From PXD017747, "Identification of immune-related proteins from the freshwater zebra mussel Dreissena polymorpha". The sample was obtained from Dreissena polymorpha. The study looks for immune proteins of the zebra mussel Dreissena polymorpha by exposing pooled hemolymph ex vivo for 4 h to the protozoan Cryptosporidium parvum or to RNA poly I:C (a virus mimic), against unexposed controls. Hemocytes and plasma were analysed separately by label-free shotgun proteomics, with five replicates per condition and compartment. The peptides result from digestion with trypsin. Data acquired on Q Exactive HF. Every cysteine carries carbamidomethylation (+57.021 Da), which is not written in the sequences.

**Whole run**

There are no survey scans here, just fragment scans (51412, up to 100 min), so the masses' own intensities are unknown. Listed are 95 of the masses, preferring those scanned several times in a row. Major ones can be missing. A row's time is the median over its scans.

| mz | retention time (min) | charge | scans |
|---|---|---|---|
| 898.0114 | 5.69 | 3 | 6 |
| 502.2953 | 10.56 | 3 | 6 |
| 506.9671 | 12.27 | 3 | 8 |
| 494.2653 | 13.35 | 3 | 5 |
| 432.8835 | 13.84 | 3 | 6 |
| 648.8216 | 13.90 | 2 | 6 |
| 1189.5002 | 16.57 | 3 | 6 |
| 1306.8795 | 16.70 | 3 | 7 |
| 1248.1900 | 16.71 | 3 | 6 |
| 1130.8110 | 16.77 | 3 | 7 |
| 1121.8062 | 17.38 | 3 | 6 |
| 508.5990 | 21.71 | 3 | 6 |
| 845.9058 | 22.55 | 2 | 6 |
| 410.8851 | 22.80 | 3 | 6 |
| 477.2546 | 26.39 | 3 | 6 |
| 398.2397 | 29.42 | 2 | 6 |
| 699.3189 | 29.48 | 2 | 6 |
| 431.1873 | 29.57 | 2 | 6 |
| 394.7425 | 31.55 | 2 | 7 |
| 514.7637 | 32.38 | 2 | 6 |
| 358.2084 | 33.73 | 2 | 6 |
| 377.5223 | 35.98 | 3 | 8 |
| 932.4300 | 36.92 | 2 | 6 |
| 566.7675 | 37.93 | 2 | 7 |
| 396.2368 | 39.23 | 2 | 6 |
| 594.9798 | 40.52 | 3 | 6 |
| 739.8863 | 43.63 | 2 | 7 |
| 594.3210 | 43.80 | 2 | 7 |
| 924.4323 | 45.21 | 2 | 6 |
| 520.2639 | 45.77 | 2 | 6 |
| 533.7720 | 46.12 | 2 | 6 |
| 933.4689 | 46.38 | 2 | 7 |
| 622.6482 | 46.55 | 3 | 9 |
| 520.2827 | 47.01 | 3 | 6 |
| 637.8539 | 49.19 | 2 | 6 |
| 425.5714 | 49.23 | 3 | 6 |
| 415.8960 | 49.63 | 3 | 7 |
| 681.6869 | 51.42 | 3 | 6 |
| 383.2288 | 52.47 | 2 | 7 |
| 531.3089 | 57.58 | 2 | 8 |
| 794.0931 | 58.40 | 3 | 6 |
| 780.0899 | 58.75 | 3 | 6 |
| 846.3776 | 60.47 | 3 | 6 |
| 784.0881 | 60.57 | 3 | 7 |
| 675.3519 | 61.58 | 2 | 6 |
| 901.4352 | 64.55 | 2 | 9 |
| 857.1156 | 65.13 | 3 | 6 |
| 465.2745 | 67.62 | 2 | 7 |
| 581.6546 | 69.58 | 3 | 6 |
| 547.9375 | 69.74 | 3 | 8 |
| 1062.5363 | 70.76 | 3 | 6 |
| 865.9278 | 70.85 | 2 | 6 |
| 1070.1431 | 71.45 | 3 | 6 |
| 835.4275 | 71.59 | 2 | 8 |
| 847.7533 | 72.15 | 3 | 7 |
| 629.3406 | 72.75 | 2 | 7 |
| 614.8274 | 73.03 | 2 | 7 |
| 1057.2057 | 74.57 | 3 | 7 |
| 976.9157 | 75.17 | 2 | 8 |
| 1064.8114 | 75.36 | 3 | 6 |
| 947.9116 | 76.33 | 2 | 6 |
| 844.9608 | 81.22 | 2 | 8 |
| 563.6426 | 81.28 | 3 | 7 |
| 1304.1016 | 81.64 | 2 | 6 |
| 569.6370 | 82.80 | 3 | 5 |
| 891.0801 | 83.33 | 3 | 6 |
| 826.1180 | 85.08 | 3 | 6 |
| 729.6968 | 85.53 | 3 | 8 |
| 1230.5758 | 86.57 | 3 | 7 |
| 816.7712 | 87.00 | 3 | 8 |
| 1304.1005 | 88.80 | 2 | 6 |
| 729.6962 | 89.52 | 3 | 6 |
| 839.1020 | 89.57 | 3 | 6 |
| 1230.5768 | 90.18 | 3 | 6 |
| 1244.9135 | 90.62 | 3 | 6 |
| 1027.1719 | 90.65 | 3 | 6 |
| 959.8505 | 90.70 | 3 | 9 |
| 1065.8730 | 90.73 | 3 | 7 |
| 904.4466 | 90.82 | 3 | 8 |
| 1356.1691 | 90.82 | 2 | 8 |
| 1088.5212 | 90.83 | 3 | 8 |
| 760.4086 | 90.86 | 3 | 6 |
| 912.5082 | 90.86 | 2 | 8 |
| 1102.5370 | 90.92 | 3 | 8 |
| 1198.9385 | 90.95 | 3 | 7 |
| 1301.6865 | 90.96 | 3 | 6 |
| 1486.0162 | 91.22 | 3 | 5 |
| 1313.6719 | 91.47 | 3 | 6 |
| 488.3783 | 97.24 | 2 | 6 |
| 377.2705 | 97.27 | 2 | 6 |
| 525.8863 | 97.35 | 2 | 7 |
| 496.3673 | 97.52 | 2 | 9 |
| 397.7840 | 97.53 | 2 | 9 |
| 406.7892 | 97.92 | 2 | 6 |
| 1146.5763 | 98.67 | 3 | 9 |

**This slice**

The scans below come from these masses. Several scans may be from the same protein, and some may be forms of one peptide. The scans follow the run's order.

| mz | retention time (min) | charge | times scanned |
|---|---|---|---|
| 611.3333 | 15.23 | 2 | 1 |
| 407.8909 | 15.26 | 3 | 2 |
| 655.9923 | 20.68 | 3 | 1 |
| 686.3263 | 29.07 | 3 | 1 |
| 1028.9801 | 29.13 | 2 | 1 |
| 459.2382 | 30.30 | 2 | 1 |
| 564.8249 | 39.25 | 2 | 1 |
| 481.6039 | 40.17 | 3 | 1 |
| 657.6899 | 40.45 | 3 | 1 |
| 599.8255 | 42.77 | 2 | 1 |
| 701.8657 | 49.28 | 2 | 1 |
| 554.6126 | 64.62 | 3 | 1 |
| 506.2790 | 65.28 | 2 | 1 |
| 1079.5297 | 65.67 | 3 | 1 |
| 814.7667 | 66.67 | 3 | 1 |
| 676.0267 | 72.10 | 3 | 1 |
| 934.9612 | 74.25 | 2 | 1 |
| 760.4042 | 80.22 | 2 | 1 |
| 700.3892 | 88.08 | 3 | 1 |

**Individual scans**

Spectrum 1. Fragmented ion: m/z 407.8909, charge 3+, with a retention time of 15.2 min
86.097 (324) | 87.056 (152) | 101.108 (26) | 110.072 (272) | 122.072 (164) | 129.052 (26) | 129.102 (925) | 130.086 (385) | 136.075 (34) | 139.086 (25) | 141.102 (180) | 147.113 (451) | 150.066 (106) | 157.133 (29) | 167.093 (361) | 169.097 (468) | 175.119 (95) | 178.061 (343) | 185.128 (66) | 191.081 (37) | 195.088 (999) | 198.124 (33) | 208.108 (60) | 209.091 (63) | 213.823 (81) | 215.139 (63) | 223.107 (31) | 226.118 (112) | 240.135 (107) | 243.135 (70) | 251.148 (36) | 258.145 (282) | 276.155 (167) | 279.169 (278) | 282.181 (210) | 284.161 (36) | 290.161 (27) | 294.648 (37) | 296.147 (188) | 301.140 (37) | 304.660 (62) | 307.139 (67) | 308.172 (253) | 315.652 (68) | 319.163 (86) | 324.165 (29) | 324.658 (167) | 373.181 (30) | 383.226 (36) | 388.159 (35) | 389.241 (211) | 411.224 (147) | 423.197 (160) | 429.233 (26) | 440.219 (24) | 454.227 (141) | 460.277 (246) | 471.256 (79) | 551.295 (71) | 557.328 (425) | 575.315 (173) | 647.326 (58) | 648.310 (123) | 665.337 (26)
Assignments: 147.113 (y1), 276.155 (y2), 389.241 (y3), 460.277 (y4), 557.328 (y5), 279.169 (y5++), 195.088 (b2), 308.172 (b3), 423.197 (b4), 551.295 (b5), 665.337 (b6), 129.102 (y1-H2O), 130.086 (y1-NH3), 258.145 (y2-H2O), 290.161 (b3-H2O), 647.326 (b6-H2O), 648.310 (b6-NH3), 324.165 (b6-H2O++), 324.658 (b6-NH3++), 167.093 (a2), 141.102 (int PA-CO), 157.133 (int AL-CO), 169.097 (int PA), 185.128 (int AL), 215.139 (int LE-CO), 243.135 (int LE), 251.148 (int HL), 282.181 (int PAL), 411.224 (int PALE), 471.256 (int LDKN), 86.097 (L/I immonium), 87.056 (N immonium), 101.108 (K immonium), 110.072 (H immonium)
Best candidate: GHLDKNPALEK, confident
Source protein: Large ribosomal subunit protein uL10 (DPMN_072991, A0A9D4HD77)

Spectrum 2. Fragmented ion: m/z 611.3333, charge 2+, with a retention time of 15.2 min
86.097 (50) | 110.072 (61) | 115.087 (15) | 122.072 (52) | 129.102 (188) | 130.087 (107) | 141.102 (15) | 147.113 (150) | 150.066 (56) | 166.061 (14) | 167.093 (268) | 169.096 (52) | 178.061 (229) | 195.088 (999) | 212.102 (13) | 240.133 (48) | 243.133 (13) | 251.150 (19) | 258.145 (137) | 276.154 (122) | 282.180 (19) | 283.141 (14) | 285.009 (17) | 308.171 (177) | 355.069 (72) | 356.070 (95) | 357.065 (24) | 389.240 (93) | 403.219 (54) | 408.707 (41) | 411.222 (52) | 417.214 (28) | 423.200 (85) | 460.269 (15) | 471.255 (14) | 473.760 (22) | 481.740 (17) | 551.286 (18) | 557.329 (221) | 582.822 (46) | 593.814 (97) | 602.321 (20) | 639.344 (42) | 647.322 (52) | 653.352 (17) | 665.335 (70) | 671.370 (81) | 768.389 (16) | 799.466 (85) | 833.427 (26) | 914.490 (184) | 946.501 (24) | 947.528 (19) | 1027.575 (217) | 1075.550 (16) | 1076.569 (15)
Same neutral mass as scan 1, in a different charge state and at about the same time. Recurring here: scan 1's b4, b5, b6, y1, y2, y3, y4 and y5.
Assignments: 147.113 (y1), 276.154 (y2), 389.240 (y3), 460.269 (y4), 557.329 (y5), 671.370 (y6), 799.466 (y7), 914.490 (y8), 1027.575 (y9), 582.822 (y10++), 195.088 (b2), 308.171 (b3), 423.200 (b4), 551.286 (b5), 665.335 (b6), 833.427 (b8), 417.214 (b8++), 946.501 (b9), 473.760 (b9++), 1075.550 (b10), 129.102 (y1-H2O), 130.087 (y1-NH3), 258.145 (y2-H2O), 653.352 (y6-H2O), 647.322 (b6-H2O), 408.707 (b8-NH3++), 167.093 (a2), 602.321 (p-H2O++), 141.102 (int PA-CO), 169.096 (int PA), 212.102 (int NP), 243.133 (int LE), 251.150 (int HL), 282.180 (int PAL), 283.141 (int NPA), 411.222 (int PALE), 471.255 (int LDKN), 86.097 (L/I immonium), 110.072 (H immonium)
Best candidate: GHLDKNPALEK, confident
Source protein: Large ribosomal subunit protein uL10 (DPMN_072991, A0A9D4HD77)

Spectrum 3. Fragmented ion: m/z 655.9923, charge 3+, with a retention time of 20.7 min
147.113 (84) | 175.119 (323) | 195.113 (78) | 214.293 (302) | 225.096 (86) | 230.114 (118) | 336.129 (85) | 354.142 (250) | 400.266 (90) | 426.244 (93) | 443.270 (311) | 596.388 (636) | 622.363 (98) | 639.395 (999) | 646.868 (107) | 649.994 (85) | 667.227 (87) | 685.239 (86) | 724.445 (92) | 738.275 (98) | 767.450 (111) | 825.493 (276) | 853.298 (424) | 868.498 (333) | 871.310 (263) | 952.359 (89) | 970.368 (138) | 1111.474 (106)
Assignments: 175.119 (y1), 443.270 (y3), 639.395 (y5), 767.450 (y6), 868.498 (y7), 354.142 (b3), 685.239 (b6), 871.310 (b8), 970.368 (b9), 426.244 (y3-NH3), 622.363 (y5-NH3), 336.129 (b3-H2O), 667.227 (b6-H2O), 738.275 (b7-H2O), 853.298 (b8-H2O), 952.359 (b9-H2O), 649.994 (p-H2O+++), 225.096 (int SH), 230.114 (int TQ)
Best candidate: ESHSEDADVKTQPVPK(carb)R, fairly confident
Source protein: Drebrin-like protein (DPMN_098382, A0A9D4R6M6)

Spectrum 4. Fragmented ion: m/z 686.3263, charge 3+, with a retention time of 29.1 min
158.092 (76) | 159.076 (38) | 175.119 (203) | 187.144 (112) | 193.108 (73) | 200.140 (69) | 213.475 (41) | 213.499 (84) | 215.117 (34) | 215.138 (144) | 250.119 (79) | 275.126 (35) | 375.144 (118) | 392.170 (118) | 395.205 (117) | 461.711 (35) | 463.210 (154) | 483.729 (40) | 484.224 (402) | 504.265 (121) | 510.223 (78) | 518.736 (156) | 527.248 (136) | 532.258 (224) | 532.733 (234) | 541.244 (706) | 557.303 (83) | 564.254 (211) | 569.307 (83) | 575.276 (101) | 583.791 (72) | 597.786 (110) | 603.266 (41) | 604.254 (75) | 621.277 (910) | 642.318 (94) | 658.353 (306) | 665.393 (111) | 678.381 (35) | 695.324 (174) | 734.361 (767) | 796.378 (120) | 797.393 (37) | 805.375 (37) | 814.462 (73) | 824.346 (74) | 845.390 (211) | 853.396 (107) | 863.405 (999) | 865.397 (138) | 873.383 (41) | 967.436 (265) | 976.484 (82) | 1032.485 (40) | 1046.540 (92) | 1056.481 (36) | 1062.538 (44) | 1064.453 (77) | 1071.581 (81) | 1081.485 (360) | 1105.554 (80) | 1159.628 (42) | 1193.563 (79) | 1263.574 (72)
Assignments: 175.119 (y1), 392.170 (y3), 463.210 (y4), 564.254 (y5), 621.277 (y6), 734.361 (y7), 863.405 (y8), 976.484 (y9), 159.076 (b2), 395.205 (b4), 532.258 (b5), 695.324 (b6), 796.378 (b7), 853.396 (b8), 967.436 (b9), 484.224 (b9++), 1081.485 (b10), 541.244 (b10++), 597.786 (b11++), 158.092 (y1-NH3), 215.117 (y2-NH3), 375.144 (y3-NH3), 603.266 (y6-H2O), 604.254 (y6-NH3), 845.390 (y8-H2O), 1064.453 (b10-NH3), 532.733 (b10-NH3++), 504.265 (a5), 275.126 (int HH)
Best candidate: TGVHHYTGNNIELGTACGR, confident
Source protein: Large ribosomal subunit protein eL30 (DPMN_127515, A0A9D4JWK0)

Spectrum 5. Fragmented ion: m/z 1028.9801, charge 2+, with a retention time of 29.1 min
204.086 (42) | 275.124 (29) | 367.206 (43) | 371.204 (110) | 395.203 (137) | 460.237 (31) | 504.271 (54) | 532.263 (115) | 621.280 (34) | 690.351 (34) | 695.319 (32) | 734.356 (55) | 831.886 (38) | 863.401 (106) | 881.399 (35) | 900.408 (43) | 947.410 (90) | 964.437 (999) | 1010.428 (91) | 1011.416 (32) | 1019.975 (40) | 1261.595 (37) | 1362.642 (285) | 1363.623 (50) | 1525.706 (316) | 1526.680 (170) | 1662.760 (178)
The same neutral mass as scan 4, in a different charge state and at about the same time. Recurring here: scan 4's b4, b5, b6, y6, y7 and y8.
Assignments: 621.280 (y6), 734.356 (y7), 863.401 (y8), 1261.595 (y12), 1362.642 (y13), 1525.706 (y14), 1662.760 (y15), 831.886 (y15++), 900.408 (y16++), 395.203 (b4), 532.263 (b5), 695.319 (b6), 367.206 (a4), 504.271 (a5), 1019.975 (p-H2O++), 275.124 (int HH)
Best candidate: TGVHHYTGNNIELGTACGR, fairly confident
Source protein: Large ribosomal subunit protein eL30 (DPMN_127515, A0A9D4JWK0)

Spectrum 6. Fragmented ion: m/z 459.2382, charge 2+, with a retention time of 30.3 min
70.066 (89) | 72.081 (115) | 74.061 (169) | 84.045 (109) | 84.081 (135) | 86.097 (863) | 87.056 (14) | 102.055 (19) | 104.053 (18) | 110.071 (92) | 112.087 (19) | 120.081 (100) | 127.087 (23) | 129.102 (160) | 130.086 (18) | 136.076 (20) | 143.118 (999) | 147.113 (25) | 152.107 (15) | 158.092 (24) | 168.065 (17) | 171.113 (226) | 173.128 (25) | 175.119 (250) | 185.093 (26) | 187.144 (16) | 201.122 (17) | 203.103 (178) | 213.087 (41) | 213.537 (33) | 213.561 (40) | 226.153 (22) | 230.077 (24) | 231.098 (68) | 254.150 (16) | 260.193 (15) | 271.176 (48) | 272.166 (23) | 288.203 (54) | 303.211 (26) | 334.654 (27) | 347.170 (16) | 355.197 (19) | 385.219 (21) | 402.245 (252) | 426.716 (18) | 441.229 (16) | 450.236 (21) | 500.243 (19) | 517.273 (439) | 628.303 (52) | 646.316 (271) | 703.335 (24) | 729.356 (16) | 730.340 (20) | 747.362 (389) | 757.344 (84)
Assignments: 175.119 (y1), 288.203 (y2), 402.245 (y3), 646.316 (y5), 747.362 (y6), 171.113 (b2), 158.092 (y1-NH3), 271.176 (y2-NH3), 385.219 (y3-NH3), 628.303 (y5-H2O), 729.356 (y6-H2O), 730.340 (y6-NH3), 254.150 (b3-H2O), 143.118 (a2), 450.236 (p-H2O++), 173.128 (int VT-CO), 201.122 (int VT), 72.081 (V immonium), 74.061 (T immonium), 84.045 (E-H2O immonium), 86.097 (L/I immonium), 87.056 (N immonium), 102.055 (E immonium), 112.087 (R-NH3 immonium)
Best candidate: AVTDENIR, tentative / AVTEDNIR, tentative
Source protein: B box-type domain-containing protein (DPMN_061979, A0A9D4HHN8), if the peptide is right

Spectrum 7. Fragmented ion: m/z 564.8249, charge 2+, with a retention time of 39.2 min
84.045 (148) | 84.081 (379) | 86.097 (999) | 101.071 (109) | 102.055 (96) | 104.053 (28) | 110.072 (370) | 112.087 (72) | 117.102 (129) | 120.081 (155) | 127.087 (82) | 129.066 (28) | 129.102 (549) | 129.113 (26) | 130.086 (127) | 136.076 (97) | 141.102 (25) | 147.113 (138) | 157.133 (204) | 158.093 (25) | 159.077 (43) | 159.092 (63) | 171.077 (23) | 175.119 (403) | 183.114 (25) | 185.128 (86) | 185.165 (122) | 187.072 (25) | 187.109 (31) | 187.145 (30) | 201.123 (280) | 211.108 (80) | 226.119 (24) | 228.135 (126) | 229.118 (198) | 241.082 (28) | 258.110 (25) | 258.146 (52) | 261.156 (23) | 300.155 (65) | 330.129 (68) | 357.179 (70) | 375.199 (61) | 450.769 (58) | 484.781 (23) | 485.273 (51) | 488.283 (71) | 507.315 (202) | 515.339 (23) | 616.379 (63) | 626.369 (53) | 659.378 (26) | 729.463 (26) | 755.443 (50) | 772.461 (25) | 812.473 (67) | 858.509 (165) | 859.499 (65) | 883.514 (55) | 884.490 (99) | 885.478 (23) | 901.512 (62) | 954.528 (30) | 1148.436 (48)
Assignments: 175.119 (y1), 375.199 (y3), 488.283 (y4), 659.378 (y5), 772.461 (y6), 901.512 (y7), 228.135 (b2), 357.179 (b3), 954.528 (b8), 158.093 (y1-NH3), 755.443 (y6-NH3), 883.514 (y7-H2O), 884.490 (y7-NH3), 211.108 (b2-NH3), 485.273 (int K(carb)IAE), 84.045 (E-H2O immonium), 86.097 (L/I immonium), 101.071 (Q immonium), 102.055 (E immonium), 112.087 (R-NH3 immonium), 129.113 (R immonium)
Best candidate: VQEIK(carb)IAER, doubtful
Source protein: Drebrin-like protein (DPMN_098382, A0A9D4R6M6), if the peptide is right

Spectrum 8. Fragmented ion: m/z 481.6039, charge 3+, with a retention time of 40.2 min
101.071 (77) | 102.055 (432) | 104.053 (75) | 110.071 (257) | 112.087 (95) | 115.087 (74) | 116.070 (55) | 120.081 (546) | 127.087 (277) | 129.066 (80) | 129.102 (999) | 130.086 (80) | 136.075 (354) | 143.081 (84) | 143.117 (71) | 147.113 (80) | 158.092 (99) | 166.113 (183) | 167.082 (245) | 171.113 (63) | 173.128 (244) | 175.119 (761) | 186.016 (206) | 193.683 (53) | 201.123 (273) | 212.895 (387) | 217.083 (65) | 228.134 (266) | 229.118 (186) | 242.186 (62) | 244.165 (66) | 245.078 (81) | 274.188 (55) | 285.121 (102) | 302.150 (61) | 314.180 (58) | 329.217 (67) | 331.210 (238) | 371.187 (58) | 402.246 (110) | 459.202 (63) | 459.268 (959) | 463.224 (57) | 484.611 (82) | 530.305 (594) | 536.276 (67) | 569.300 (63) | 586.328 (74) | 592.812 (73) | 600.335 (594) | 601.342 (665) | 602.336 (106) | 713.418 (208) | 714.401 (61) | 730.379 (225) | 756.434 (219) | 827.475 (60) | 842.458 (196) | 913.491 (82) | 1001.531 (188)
Assignments: 175.119 (y1), 274.188 (y2), 331.210 (y3), 402.246 (y4), 459.268 (y5), 530.305 (y6), 601.342 (y7), 730.379 (y8), 329.217 (b3), 600.335 (b6), 713.418 (b7), 842.458 (b8), 913.491 (b9), 158.092 (y1-NH3), 314.180 (y3-NH3), 101.071 (int AG-CO), 115.087 (int AA-CO), 129.066 (int AG), 143.081 (int AA), 173.128 (int TV-CO), 201.123 (int TV), 228.134 (int AGV), 229.118 (int DI), 102.055 (E immonium), 112.087 (R-NH3 immonium)
Best candidate: KTVGVDIEAAGAGVR, confident
Source protein: T-complex protein 1 subunit theta (DPMN_046421, A0A9D4I0I3)

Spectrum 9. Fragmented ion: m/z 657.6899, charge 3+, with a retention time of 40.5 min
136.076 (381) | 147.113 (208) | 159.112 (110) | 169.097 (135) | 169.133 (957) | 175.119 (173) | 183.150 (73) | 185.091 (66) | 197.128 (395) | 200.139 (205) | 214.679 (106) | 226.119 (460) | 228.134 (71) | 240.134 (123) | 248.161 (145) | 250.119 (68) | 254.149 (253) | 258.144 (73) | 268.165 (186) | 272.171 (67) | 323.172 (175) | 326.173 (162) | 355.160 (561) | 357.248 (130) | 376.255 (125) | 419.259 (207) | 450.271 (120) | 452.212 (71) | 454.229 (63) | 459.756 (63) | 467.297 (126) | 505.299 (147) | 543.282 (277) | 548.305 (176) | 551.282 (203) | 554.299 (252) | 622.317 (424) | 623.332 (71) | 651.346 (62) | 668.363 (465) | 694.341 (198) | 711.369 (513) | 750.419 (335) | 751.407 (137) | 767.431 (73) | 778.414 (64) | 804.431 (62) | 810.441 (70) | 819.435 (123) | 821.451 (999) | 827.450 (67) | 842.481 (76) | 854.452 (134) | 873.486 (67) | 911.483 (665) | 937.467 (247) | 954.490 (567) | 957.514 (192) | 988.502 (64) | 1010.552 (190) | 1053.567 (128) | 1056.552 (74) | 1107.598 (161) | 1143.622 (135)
Assignments: 147.113 (y1), 248.161 (y2), 419.259 (y3), 548.305 (y4), 711.369 (y5), 810.441 (y6), 954.490 (y8), 1053.567 (y9), 200.139 (b2), 554.299 (b5), 651.346 (b6), 326.173 (b6++), 750.419 (b7), 821.451 (b8), 459.756 (b9++), 694.341 (y5-NH3), 937.467 (y8-NH3), 804.431 (b8-NH3), 1143.622 (b12-H2O), 254.149 (int PVG), 268.165 (int PVA), 355.160 (int PQE), 452.212 (int PQEP), 454.229 (int QEPV), 551.282 (int PQEPV), 622.317 (int PQEPVA), 136.076 (Y immonium)
Best candidate: AKPQEPVAPVGSVYEK(carb)TK, fairly confident
Source protein: Drebrin-like protein (DPMN_098382, A0A9D4R6M6)

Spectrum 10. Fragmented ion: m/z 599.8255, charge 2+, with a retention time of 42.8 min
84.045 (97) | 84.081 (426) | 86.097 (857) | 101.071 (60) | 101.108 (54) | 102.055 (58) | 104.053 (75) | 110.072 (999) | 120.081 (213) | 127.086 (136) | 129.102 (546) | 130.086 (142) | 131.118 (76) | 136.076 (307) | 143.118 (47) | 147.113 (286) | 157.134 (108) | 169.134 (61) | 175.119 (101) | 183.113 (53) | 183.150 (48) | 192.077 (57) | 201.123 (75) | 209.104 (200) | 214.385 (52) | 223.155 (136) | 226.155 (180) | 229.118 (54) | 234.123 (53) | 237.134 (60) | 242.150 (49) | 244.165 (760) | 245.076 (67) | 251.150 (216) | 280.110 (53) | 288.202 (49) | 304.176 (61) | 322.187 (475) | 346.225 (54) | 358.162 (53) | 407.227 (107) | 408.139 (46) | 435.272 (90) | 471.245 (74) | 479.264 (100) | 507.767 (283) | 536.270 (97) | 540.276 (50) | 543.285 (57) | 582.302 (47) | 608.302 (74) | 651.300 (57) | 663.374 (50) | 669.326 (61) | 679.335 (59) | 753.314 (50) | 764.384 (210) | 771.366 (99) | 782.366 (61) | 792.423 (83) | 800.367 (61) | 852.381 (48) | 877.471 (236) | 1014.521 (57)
Assignments: 147.113 (y1), 244.165 (y2), 407.227 (y3), 536.270 (y4), 651.300 (y5), 764.384 (y6), 877.471 (y7), 1014.521 (y8), 507.767 (y8++), 543.285 (y9++), 322.187 (b3), 435.272 (b4), 663.374 (b6), 792.423 (b7), 129.102 (y1-H2O), 130.086 (y1-NH3), 226.155 (y2-H2O), 304.176 (b3-H2O), 157.134 (a2), 201.123 (int LD-CO), 209.104 (int AH), 223.155 (int HL-CO), 229.118 (int LD), 245.076 (int DE), 251.150 (int HL), 358.162 (int LDE), 408.139 (int DEY), 471.245 (int LLDE), 479.264 (int HLLD), 84.045 (E-H2O immonium), 84.081 (K-NH3 immonium), 86.097 (L/I immonium), 101.108 (K immonium), 102.055 (E immonium), 110.072 (H immonium), 136.076 (Y immonium)
Best candidate: IAHLLDEYPK, confident
Source protein: Large ribosomal subunit protein uL10 (DPMN_072991, A0A9D4HD77)

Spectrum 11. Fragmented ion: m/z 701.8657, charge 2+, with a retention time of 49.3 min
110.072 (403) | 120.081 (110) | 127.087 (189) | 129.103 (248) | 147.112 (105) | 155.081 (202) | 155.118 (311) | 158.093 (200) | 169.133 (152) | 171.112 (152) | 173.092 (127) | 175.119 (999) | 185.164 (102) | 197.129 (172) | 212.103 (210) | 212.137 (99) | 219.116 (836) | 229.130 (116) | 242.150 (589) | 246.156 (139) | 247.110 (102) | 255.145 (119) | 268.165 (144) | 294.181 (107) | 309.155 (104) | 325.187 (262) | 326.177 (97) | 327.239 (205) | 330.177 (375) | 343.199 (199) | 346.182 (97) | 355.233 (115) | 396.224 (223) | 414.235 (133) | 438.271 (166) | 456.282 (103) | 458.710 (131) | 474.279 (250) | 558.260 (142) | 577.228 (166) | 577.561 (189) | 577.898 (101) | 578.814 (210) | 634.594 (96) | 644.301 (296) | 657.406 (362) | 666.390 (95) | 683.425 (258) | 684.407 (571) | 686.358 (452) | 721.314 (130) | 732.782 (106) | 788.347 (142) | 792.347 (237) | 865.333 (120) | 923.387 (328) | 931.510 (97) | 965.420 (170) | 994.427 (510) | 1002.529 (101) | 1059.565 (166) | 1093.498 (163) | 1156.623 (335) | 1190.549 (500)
Assignments: 147.112 (y1), 931.510 (y9), 1059.565 (y11), 1156.623 (y12), 578.814 (y12++), 247.110 (b2), 129.103 (y1-H2O), 219.116 (a2)
Best candidate: M(ox)VPGAGATEIELAK, fairly confident
Source protein: T-complex protein 1 subunit theta (DPMN_046421, A0A9D4I0I3)
Looks chimeric with: GGPPVAMAMCSAPR, 2+, precursor 701.32. Ions: 175.119 (y1), 212.103 (b3), 309.155 (b4), 721.314 (y6), 792.347 (y7), 923.387 (y8), 994.427 (y9), 1093.498 (y10), 1190.549 (y11)

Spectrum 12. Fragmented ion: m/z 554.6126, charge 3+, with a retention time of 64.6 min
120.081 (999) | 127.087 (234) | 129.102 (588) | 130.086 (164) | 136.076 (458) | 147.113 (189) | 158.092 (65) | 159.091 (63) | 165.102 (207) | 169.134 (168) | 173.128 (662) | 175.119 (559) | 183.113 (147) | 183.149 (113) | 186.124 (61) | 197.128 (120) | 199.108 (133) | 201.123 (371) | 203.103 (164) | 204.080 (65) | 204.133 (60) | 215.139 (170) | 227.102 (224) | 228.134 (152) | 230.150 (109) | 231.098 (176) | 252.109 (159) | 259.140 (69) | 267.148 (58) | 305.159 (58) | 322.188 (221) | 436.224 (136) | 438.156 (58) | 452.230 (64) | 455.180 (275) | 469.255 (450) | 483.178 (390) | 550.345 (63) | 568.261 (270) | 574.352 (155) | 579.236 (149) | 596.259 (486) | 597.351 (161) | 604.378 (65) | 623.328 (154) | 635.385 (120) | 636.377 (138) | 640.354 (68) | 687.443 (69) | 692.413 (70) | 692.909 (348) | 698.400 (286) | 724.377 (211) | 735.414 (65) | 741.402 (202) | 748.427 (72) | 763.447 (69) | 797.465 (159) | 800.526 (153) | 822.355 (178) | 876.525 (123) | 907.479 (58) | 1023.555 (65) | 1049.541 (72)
Assignments: 175.119 (y1), 322.188 (y2), 469.255 (y3), 640.354 (y4), 741.402 (y5), 483.178 (b4), 596.259 (b5), 822.355 (b7), 158.092 (y1-NH3), 305.159 (y2-NH3), 452.230 (y3-NH3), 623.328 (y4-NH3), 724.377 (y5-NH3), 1049.541 (y8-NH3), 579.236 (b5-NH3), 204.080 (a2), 455.180 (a4), 568.261 (a5), 120.081 (F immonium)
Best candidate: CANHLPEVTK(carb)FFR, fairly confident
Source protein: Drebrin-like protein (DPMN_098382, A0A9D4R6M6)

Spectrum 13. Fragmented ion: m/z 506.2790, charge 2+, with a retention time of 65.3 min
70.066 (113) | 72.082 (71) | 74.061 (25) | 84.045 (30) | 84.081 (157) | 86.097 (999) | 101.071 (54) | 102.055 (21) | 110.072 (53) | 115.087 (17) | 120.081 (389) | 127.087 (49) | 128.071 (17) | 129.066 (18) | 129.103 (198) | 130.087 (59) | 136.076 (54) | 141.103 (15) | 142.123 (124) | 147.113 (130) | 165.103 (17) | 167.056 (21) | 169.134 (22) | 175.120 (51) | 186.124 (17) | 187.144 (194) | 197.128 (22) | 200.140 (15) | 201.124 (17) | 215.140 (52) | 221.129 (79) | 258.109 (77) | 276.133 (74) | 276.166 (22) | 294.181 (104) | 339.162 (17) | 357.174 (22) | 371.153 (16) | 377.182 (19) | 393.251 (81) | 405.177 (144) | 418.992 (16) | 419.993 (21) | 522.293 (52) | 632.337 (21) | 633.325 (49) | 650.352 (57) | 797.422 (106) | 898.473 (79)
Assignments: 147.113 (y1), 294.181 (y2), 393.251 (y3), 522.293 (y4), 650.352 (y5), 797.422 (y6), 898.473 (y7), 215.140 (b2), 129.103 (y1-H2O), 130.087 (y1-NH3), 632.337 (y5-H2O), 633.325 (y5-NH3), 197.128 (b2-H2O), 187.144 (a2), 258.109 (int QE), 276.133 (int FQ), 377.182 (int TFQ), 405.177 (int FQE), 72.082 (V immonium), 74.061 (T immonium), 84.045 (E-H2O immonium), 84.081 (K-NH3 immonium), 86.097 (L/I immonium), 101.071 (Q immonium), 102.055 (E immonium), 120.081 (F immonium)
Best candidate: ITFQEVFK, confident
Source protein: Serine-threonine/tyrosine-protein kinase catalytic domain-containing protein (DPMN_181064, A0A9D4DC44)

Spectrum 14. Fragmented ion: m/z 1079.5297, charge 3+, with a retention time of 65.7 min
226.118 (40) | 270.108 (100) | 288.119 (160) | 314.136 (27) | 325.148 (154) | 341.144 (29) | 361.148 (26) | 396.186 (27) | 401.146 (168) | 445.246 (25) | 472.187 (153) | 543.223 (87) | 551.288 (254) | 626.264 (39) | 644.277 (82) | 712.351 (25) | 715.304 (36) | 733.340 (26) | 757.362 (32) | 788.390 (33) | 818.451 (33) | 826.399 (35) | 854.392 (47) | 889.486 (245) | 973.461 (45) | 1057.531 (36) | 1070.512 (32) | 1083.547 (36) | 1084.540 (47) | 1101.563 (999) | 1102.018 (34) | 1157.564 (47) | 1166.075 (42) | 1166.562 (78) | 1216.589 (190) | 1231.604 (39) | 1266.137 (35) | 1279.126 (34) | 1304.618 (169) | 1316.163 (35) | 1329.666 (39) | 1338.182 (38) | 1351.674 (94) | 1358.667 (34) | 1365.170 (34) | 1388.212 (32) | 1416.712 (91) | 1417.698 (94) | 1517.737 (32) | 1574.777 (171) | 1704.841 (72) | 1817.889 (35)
Assignments: no ion series assigned
Best candidate: unknown

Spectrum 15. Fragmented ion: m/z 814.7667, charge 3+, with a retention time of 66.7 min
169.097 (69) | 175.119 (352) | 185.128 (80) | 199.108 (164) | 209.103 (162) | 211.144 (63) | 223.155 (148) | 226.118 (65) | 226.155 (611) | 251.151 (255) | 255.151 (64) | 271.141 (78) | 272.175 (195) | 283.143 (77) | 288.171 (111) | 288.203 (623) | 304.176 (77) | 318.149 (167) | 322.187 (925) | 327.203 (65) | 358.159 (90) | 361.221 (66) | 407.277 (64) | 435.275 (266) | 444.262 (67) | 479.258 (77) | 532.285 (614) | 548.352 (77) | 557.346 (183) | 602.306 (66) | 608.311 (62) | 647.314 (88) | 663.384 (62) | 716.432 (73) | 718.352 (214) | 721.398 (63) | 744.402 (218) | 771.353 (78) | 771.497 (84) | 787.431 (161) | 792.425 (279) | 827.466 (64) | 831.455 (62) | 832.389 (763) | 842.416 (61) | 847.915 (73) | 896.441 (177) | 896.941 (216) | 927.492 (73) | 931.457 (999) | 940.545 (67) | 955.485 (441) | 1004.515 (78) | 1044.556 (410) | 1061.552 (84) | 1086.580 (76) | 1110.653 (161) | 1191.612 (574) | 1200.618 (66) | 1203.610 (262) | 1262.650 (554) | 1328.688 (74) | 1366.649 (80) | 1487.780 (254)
Relative to scan 10, this peptide measures about 1243.64 Da heavier. The peaks in common include that scan's b3, b4, b6 and b7. Moved by the same mass: that scan's y2 to 1487.780 (y14 here).
Assignments: 175.119 (y1), 532.285 (y5), 647.314 (y6), 718.352 (y7), 832.389 (y8), 931.457 (y9), 1044.556 (y10), 1191.612 (y11), 1262.650 (y12), 1487.780 (y14), 744.402 (y14++), 1004.515 (y18++), 185.128 (b2), 322.187 (b3), 435.275 (b4), 548.352 (b5), 663.384 (b6), 792.425 (b7), 955.485 (b8), 304.176 (b3-H2O), 407.277 (a4), 927.492 (a8), 209.103 (int AH), 223.155 (int HL-CO), 226.155 (int PK), 251.151 (int HL), 271.141 (int NVG), 327.203 (int IVN), 358.159 (int LDE), 444.262 (int PKAF), 479.258 (int HLLD), 557.346 (int PKAFI)
Best candidate: IAHLLDEYPKAFIVNADNVGSR, confident
Source protein: Large ribosomal subunit protein uL10 (DPMN_072991, A0A9D4HD77)

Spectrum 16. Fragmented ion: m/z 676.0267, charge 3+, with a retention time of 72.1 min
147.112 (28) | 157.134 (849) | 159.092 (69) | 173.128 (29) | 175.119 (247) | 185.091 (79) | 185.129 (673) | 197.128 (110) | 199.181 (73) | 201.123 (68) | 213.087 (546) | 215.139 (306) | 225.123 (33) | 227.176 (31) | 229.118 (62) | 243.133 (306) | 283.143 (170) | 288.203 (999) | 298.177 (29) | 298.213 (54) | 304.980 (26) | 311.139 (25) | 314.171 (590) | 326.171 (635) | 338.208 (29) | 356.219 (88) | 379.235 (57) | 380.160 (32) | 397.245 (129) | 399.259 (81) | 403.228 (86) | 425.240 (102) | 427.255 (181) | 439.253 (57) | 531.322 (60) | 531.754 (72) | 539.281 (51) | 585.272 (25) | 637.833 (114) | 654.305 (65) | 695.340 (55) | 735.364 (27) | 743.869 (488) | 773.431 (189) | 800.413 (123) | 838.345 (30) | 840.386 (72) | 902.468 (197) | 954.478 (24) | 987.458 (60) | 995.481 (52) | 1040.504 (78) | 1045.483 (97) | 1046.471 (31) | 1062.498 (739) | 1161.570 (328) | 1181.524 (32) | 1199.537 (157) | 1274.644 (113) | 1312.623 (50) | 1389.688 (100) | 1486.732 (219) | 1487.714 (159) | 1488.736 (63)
Assignments: 175.119 (y1), 288.203 (y2), 403.228 (y3), 531.322 (y4), 773.431 (y6), 902.468 (y7), 1062.498 (y8), 531.754 (y8++), 1161.570 (y9), 1274.644 (y10), 637.833 (y10++), 1389.688 (y11), 695.340 (y11++), 1486.732 (y12), 743.869 (y12++), 800.413 (y13++), 185.129 (b2), 314.171 (b3), 427.255 (b4), 1045.483 (y8-NH3), 735.364 (y12-NH3++), 157.134 (a2), 399.259 (a4), 185.091 (int PD-CO), 199.181 (int IL-CO), 201.123 (int DL-CO), 213.087 (int PD), 215.139 (int LE-CO), 225.123 (int LE-H2O), 227.176 (int IL), 229.118 (int DL), 243.133 (int LE), 326.171 (int LPD), 338.208 (int LEI-H2O), 356.219 (int LEI), 425.240 (int PDLV), 439.253 (int ILPD), 585.272 (int PDLVC)
Best candidate: ALEILPDLVCENQKDLR, confident
Source protein: T-complex protein 1 subunit theta (DPMN_046421, A0A9D4I0I3)

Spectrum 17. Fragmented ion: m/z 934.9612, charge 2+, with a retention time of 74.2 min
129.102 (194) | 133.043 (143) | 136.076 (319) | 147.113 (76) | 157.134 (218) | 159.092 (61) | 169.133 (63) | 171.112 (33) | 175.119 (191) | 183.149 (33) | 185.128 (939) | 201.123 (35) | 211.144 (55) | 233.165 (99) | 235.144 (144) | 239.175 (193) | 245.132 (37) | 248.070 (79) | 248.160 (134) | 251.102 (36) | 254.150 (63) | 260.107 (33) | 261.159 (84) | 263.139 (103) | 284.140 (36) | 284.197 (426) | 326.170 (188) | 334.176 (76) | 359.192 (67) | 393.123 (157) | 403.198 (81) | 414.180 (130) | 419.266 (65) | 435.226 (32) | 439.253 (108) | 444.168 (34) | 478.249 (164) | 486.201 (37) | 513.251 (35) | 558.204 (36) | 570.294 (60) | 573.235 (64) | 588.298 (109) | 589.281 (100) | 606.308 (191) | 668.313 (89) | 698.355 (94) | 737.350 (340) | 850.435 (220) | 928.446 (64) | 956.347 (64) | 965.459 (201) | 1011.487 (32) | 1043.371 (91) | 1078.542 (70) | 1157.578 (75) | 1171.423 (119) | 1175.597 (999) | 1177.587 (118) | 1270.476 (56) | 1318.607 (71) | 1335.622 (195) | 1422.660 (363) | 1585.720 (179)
Assignments: 147.113 (y1), 248.160 (y2), 478.249 (y4), 606.308 (y5), 737.350 (y6), 850.435 (y7), 965.459 (y8), 1078.542 (y9), 1175.597 (y10), 588.298 (y10++), 1335.622 (y11), 668.313 (y11++), 1422.660 (y12), 1585.720 (y13), 185.128 (b2), 284.197 (b3), 129.102 (y1-H2O), 359.192 (y3-H2O), 589.281 (y5-NH3), 1157.578 (y10-H2O), 1318.607 (y11-NH3), 157.134 (a2), 171.112 (int AV), 183.149 (int PL-CO), 211.144 (int PL), 235.144 (int VY-CO), 245.132 (int IM), 248.070 (int SC), 251.102 (int YS), 260.107 (int MQ), 263.139 (int VY), 326.170 (int PLD), 334.176 (int AVY), 439.253 (int PLDI), 486.201 (int CPLD), 570.294 (int PLDIM), 698.355 (int PLDIMQ), 133.043 (C(cam) immonium), 136.076 (Y immonium)
Best candidate: IAVYSCPLDIMQTETK, confident
Source protein: T-complex protein 1 subunit theta (DPMN_046421, A0A9D4I0I3)

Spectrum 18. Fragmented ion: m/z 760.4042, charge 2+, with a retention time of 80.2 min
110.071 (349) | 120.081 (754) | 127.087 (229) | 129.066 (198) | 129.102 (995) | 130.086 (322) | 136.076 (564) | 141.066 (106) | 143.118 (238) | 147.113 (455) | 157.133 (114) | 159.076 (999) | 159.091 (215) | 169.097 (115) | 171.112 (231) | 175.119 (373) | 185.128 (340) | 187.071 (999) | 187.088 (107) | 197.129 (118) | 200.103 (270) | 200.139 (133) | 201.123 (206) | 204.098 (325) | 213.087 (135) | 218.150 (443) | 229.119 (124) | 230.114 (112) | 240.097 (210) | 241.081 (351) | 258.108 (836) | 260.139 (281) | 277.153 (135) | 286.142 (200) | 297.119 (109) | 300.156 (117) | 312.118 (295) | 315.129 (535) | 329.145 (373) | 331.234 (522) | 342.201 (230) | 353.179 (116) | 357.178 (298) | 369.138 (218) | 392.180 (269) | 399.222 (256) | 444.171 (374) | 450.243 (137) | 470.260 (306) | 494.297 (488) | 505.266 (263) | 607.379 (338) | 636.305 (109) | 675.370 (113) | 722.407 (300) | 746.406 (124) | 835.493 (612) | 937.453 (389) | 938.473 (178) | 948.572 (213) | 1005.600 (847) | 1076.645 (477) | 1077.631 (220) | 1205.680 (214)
Assignments: 147.113 (y1), 218.150 (y2), 331.234 (y3), 494.297 (y4), 607.379 (y5), 722.407 (y6), 835.493 (y7), 948.572 (y8), 1005.600 (y9), 1076.645 (y10), 1205.680 (y11), 187.071 (b2), 315.129 (b3), 444.171 (b4), 129.102 (y1-H2O), 130.086 (y1-NH3), 200.139 (y2-H2O), 201.123 (y2-NH3), 297.119 (b3-H2O), 159.076 (a2), 129.066 (int AG), 143.118 (int GI-CO), 157.133 (int LA-CO), 171.112 (int GI), 185.128 (int LA), 200.103 (int AQ), 229.119 (int LD), 230.114 (int QE-CO), 240.097 (int QE-H2O), 258.108 (int QE), 277.153 (int LY), 329.145 (int AQE), 342.201 (int ILD), 392.180 (int DLY), 399.222 (int GILD), 505.266 (int LDLY), 136.076 (Y immonium)
Best candidate: DAQEAGILDLYLAK, confident
Source protein: T-complex protein 1 subunit theta (DPMN_046421, A0A9D4I0I3)

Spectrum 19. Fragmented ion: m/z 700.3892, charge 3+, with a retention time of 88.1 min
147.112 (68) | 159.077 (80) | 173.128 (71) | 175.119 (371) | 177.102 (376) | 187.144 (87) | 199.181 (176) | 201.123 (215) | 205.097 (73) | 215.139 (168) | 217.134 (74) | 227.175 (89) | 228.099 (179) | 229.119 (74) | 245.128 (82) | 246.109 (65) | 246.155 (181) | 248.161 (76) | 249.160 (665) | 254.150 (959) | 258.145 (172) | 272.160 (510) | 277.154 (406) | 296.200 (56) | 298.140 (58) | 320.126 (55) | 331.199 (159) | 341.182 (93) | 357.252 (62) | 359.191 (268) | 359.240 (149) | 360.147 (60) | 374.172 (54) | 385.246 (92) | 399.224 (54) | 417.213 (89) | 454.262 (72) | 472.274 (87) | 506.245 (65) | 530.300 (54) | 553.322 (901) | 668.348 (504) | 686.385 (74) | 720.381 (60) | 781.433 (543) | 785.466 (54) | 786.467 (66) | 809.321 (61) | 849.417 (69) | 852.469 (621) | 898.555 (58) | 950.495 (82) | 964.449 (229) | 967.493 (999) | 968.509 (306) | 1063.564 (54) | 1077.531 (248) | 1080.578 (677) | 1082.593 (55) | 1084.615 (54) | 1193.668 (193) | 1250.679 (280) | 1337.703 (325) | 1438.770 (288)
Assignments: 175.119 (y1), 246.155 (y2), 359.240 (y3), 553.322 (y5), 668.348 (y6), 781.433 (y7), 852.469 (y8), 967.493 (y9), 1080.578 (y10), 1193.668 (y11), 1250.679 (y12), 1337.703 (y13), 1438.770 (y14), 159.077 (b2), 272.160 (b3), 385.246 (b4), 1063.564 (y10-NH3), 254.150 (b3-H2O), 530.300 (b5-H2O), 357.252 (a4), 173.128 (int SI-CO), 187.144 (int IT-CO), 199.181 (int IL-CO), 201.123 (int SI), 215.139 (int IT), 227.175 (int IL), 228.099 (int TSG-H2O), 229.119 (int LD), 246.109 (int TSG), 249.160 (int LY-CO), 258.145 (int SGL), 277.154 (int LY), 359.191 (int ITSG), 399.224 (int GLLD)
Best candidate: ASILYITSGLLDAIDGHLAR, confident
Source protein: CDP-diacylglycerol--inositol 3-phosphatidyltransferase (DPMN_014719, A0A9D4NBB9)

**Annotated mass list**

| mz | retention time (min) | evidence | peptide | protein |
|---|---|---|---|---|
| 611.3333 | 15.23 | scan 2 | GHLDKNPALEK | Large ribosomal subunit protein uL10 (A0A9D4HD77) |
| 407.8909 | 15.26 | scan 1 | GHLDKNPALEK | Large ribosomal subunit protein uL10 (A0A9D4HD77) |
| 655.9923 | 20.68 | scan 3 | ESHSEDADVKTQPVPK(carb)R | Drebrin-like protein (A0A9D4R6M6) |
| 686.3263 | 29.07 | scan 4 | TGVHHYTGNNIELGTACGR | Large ribosomal subunit protein eL30 (A0A9D4JWK0) |
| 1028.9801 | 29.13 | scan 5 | TGVHHYTGNNIELGTACGR | Large ribosomal subunit protein eL30 (A0A9D4JWK0) |
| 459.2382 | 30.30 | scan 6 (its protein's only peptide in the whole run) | AVTDENIR (only a guess) | B box-type domain-containing protein (A0A9D4HHN8), if the peptide is right (rests on one peptide) |
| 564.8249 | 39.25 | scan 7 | VQEIK(carb)IAER (only a guess) | Drebrin-like protein (A0A9D4R6M6), if the peptide is right |
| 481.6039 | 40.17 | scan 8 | KTVGVDIEAAGAGVR | T-complex protein 1 subunit theta (A0A9D4I0I3) |
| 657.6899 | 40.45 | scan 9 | AKPQEPVAPVGSVYEK(carb)TK | Drebrin-like protein (A0A9D4R6M6) |
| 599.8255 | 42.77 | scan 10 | IAHLLDEYPK | Large ribosomal subunit protein uL10 (A0A9D4HD77) |
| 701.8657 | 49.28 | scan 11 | M(ox)VPGAGATEIELAK | T-complex protein 1 subunit theta (A0A9D4I0I3) |
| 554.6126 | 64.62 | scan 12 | CANHLPEVTK(carb)FFR | Drebrin-like protein (A0A9D4R6M6) |
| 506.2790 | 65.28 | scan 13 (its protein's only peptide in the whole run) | ITFQEVFK | Serine-threonine/tyrosine-protein kinase catalytic domain-containing protein (A0A9D4DC44) (rests on one peptide) |
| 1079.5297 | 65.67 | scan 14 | not assigned | - |
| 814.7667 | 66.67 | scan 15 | IAHLLDEYPKAFIVNADNVGSR | Large ribosomal subunit protein uL10 (A0A9D4HD77) |
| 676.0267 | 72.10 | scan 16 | ALEILPDLVCENQKDLR | T-complex protein 1 subunit theta (A0A9D4I0I3) |
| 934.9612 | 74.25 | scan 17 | IAVYSCPLDIMQTETK | T-complex protein 1 subunit theta (A0A9D4I0I3) |
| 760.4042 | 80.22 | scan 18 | DAQEAGILDLYLAK | T-complex protein 1 subunit theta (A0A9D4I0I3) |
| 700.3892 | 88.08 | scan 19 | ASILYITSGLLDAIDGHLAR | CDP-diacylglycerol--inositol 3-phosphatidyltransferase (A0A9D4NBB9) |

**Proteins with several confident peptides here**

- Scans 1, 2, 10 and 15: 3 peptides of Large ribosomal subunit protein uL10 (DPMN_072991, A0A9D4HD77). These scans cover residues 17-38 and 67-77 of its 77 residues.
- Scans 3, 9 and 12: 3 peptides of Drebrin-like protein (DPMN_098382, A0A9D4R6M6). These scans cover residues 20-32, 70-87 and 221-237 of its 451 residues. Scan 7 may belong here too.
- Scans 8, 11, 16, 17 and 18: 5 peptides of T-complex protein 1 subunit theta (DPMN_046421, A0A9D4I0I3). These scans cover residues 85-101, 185-200, 354-367 and 422-450 of its 492 residues.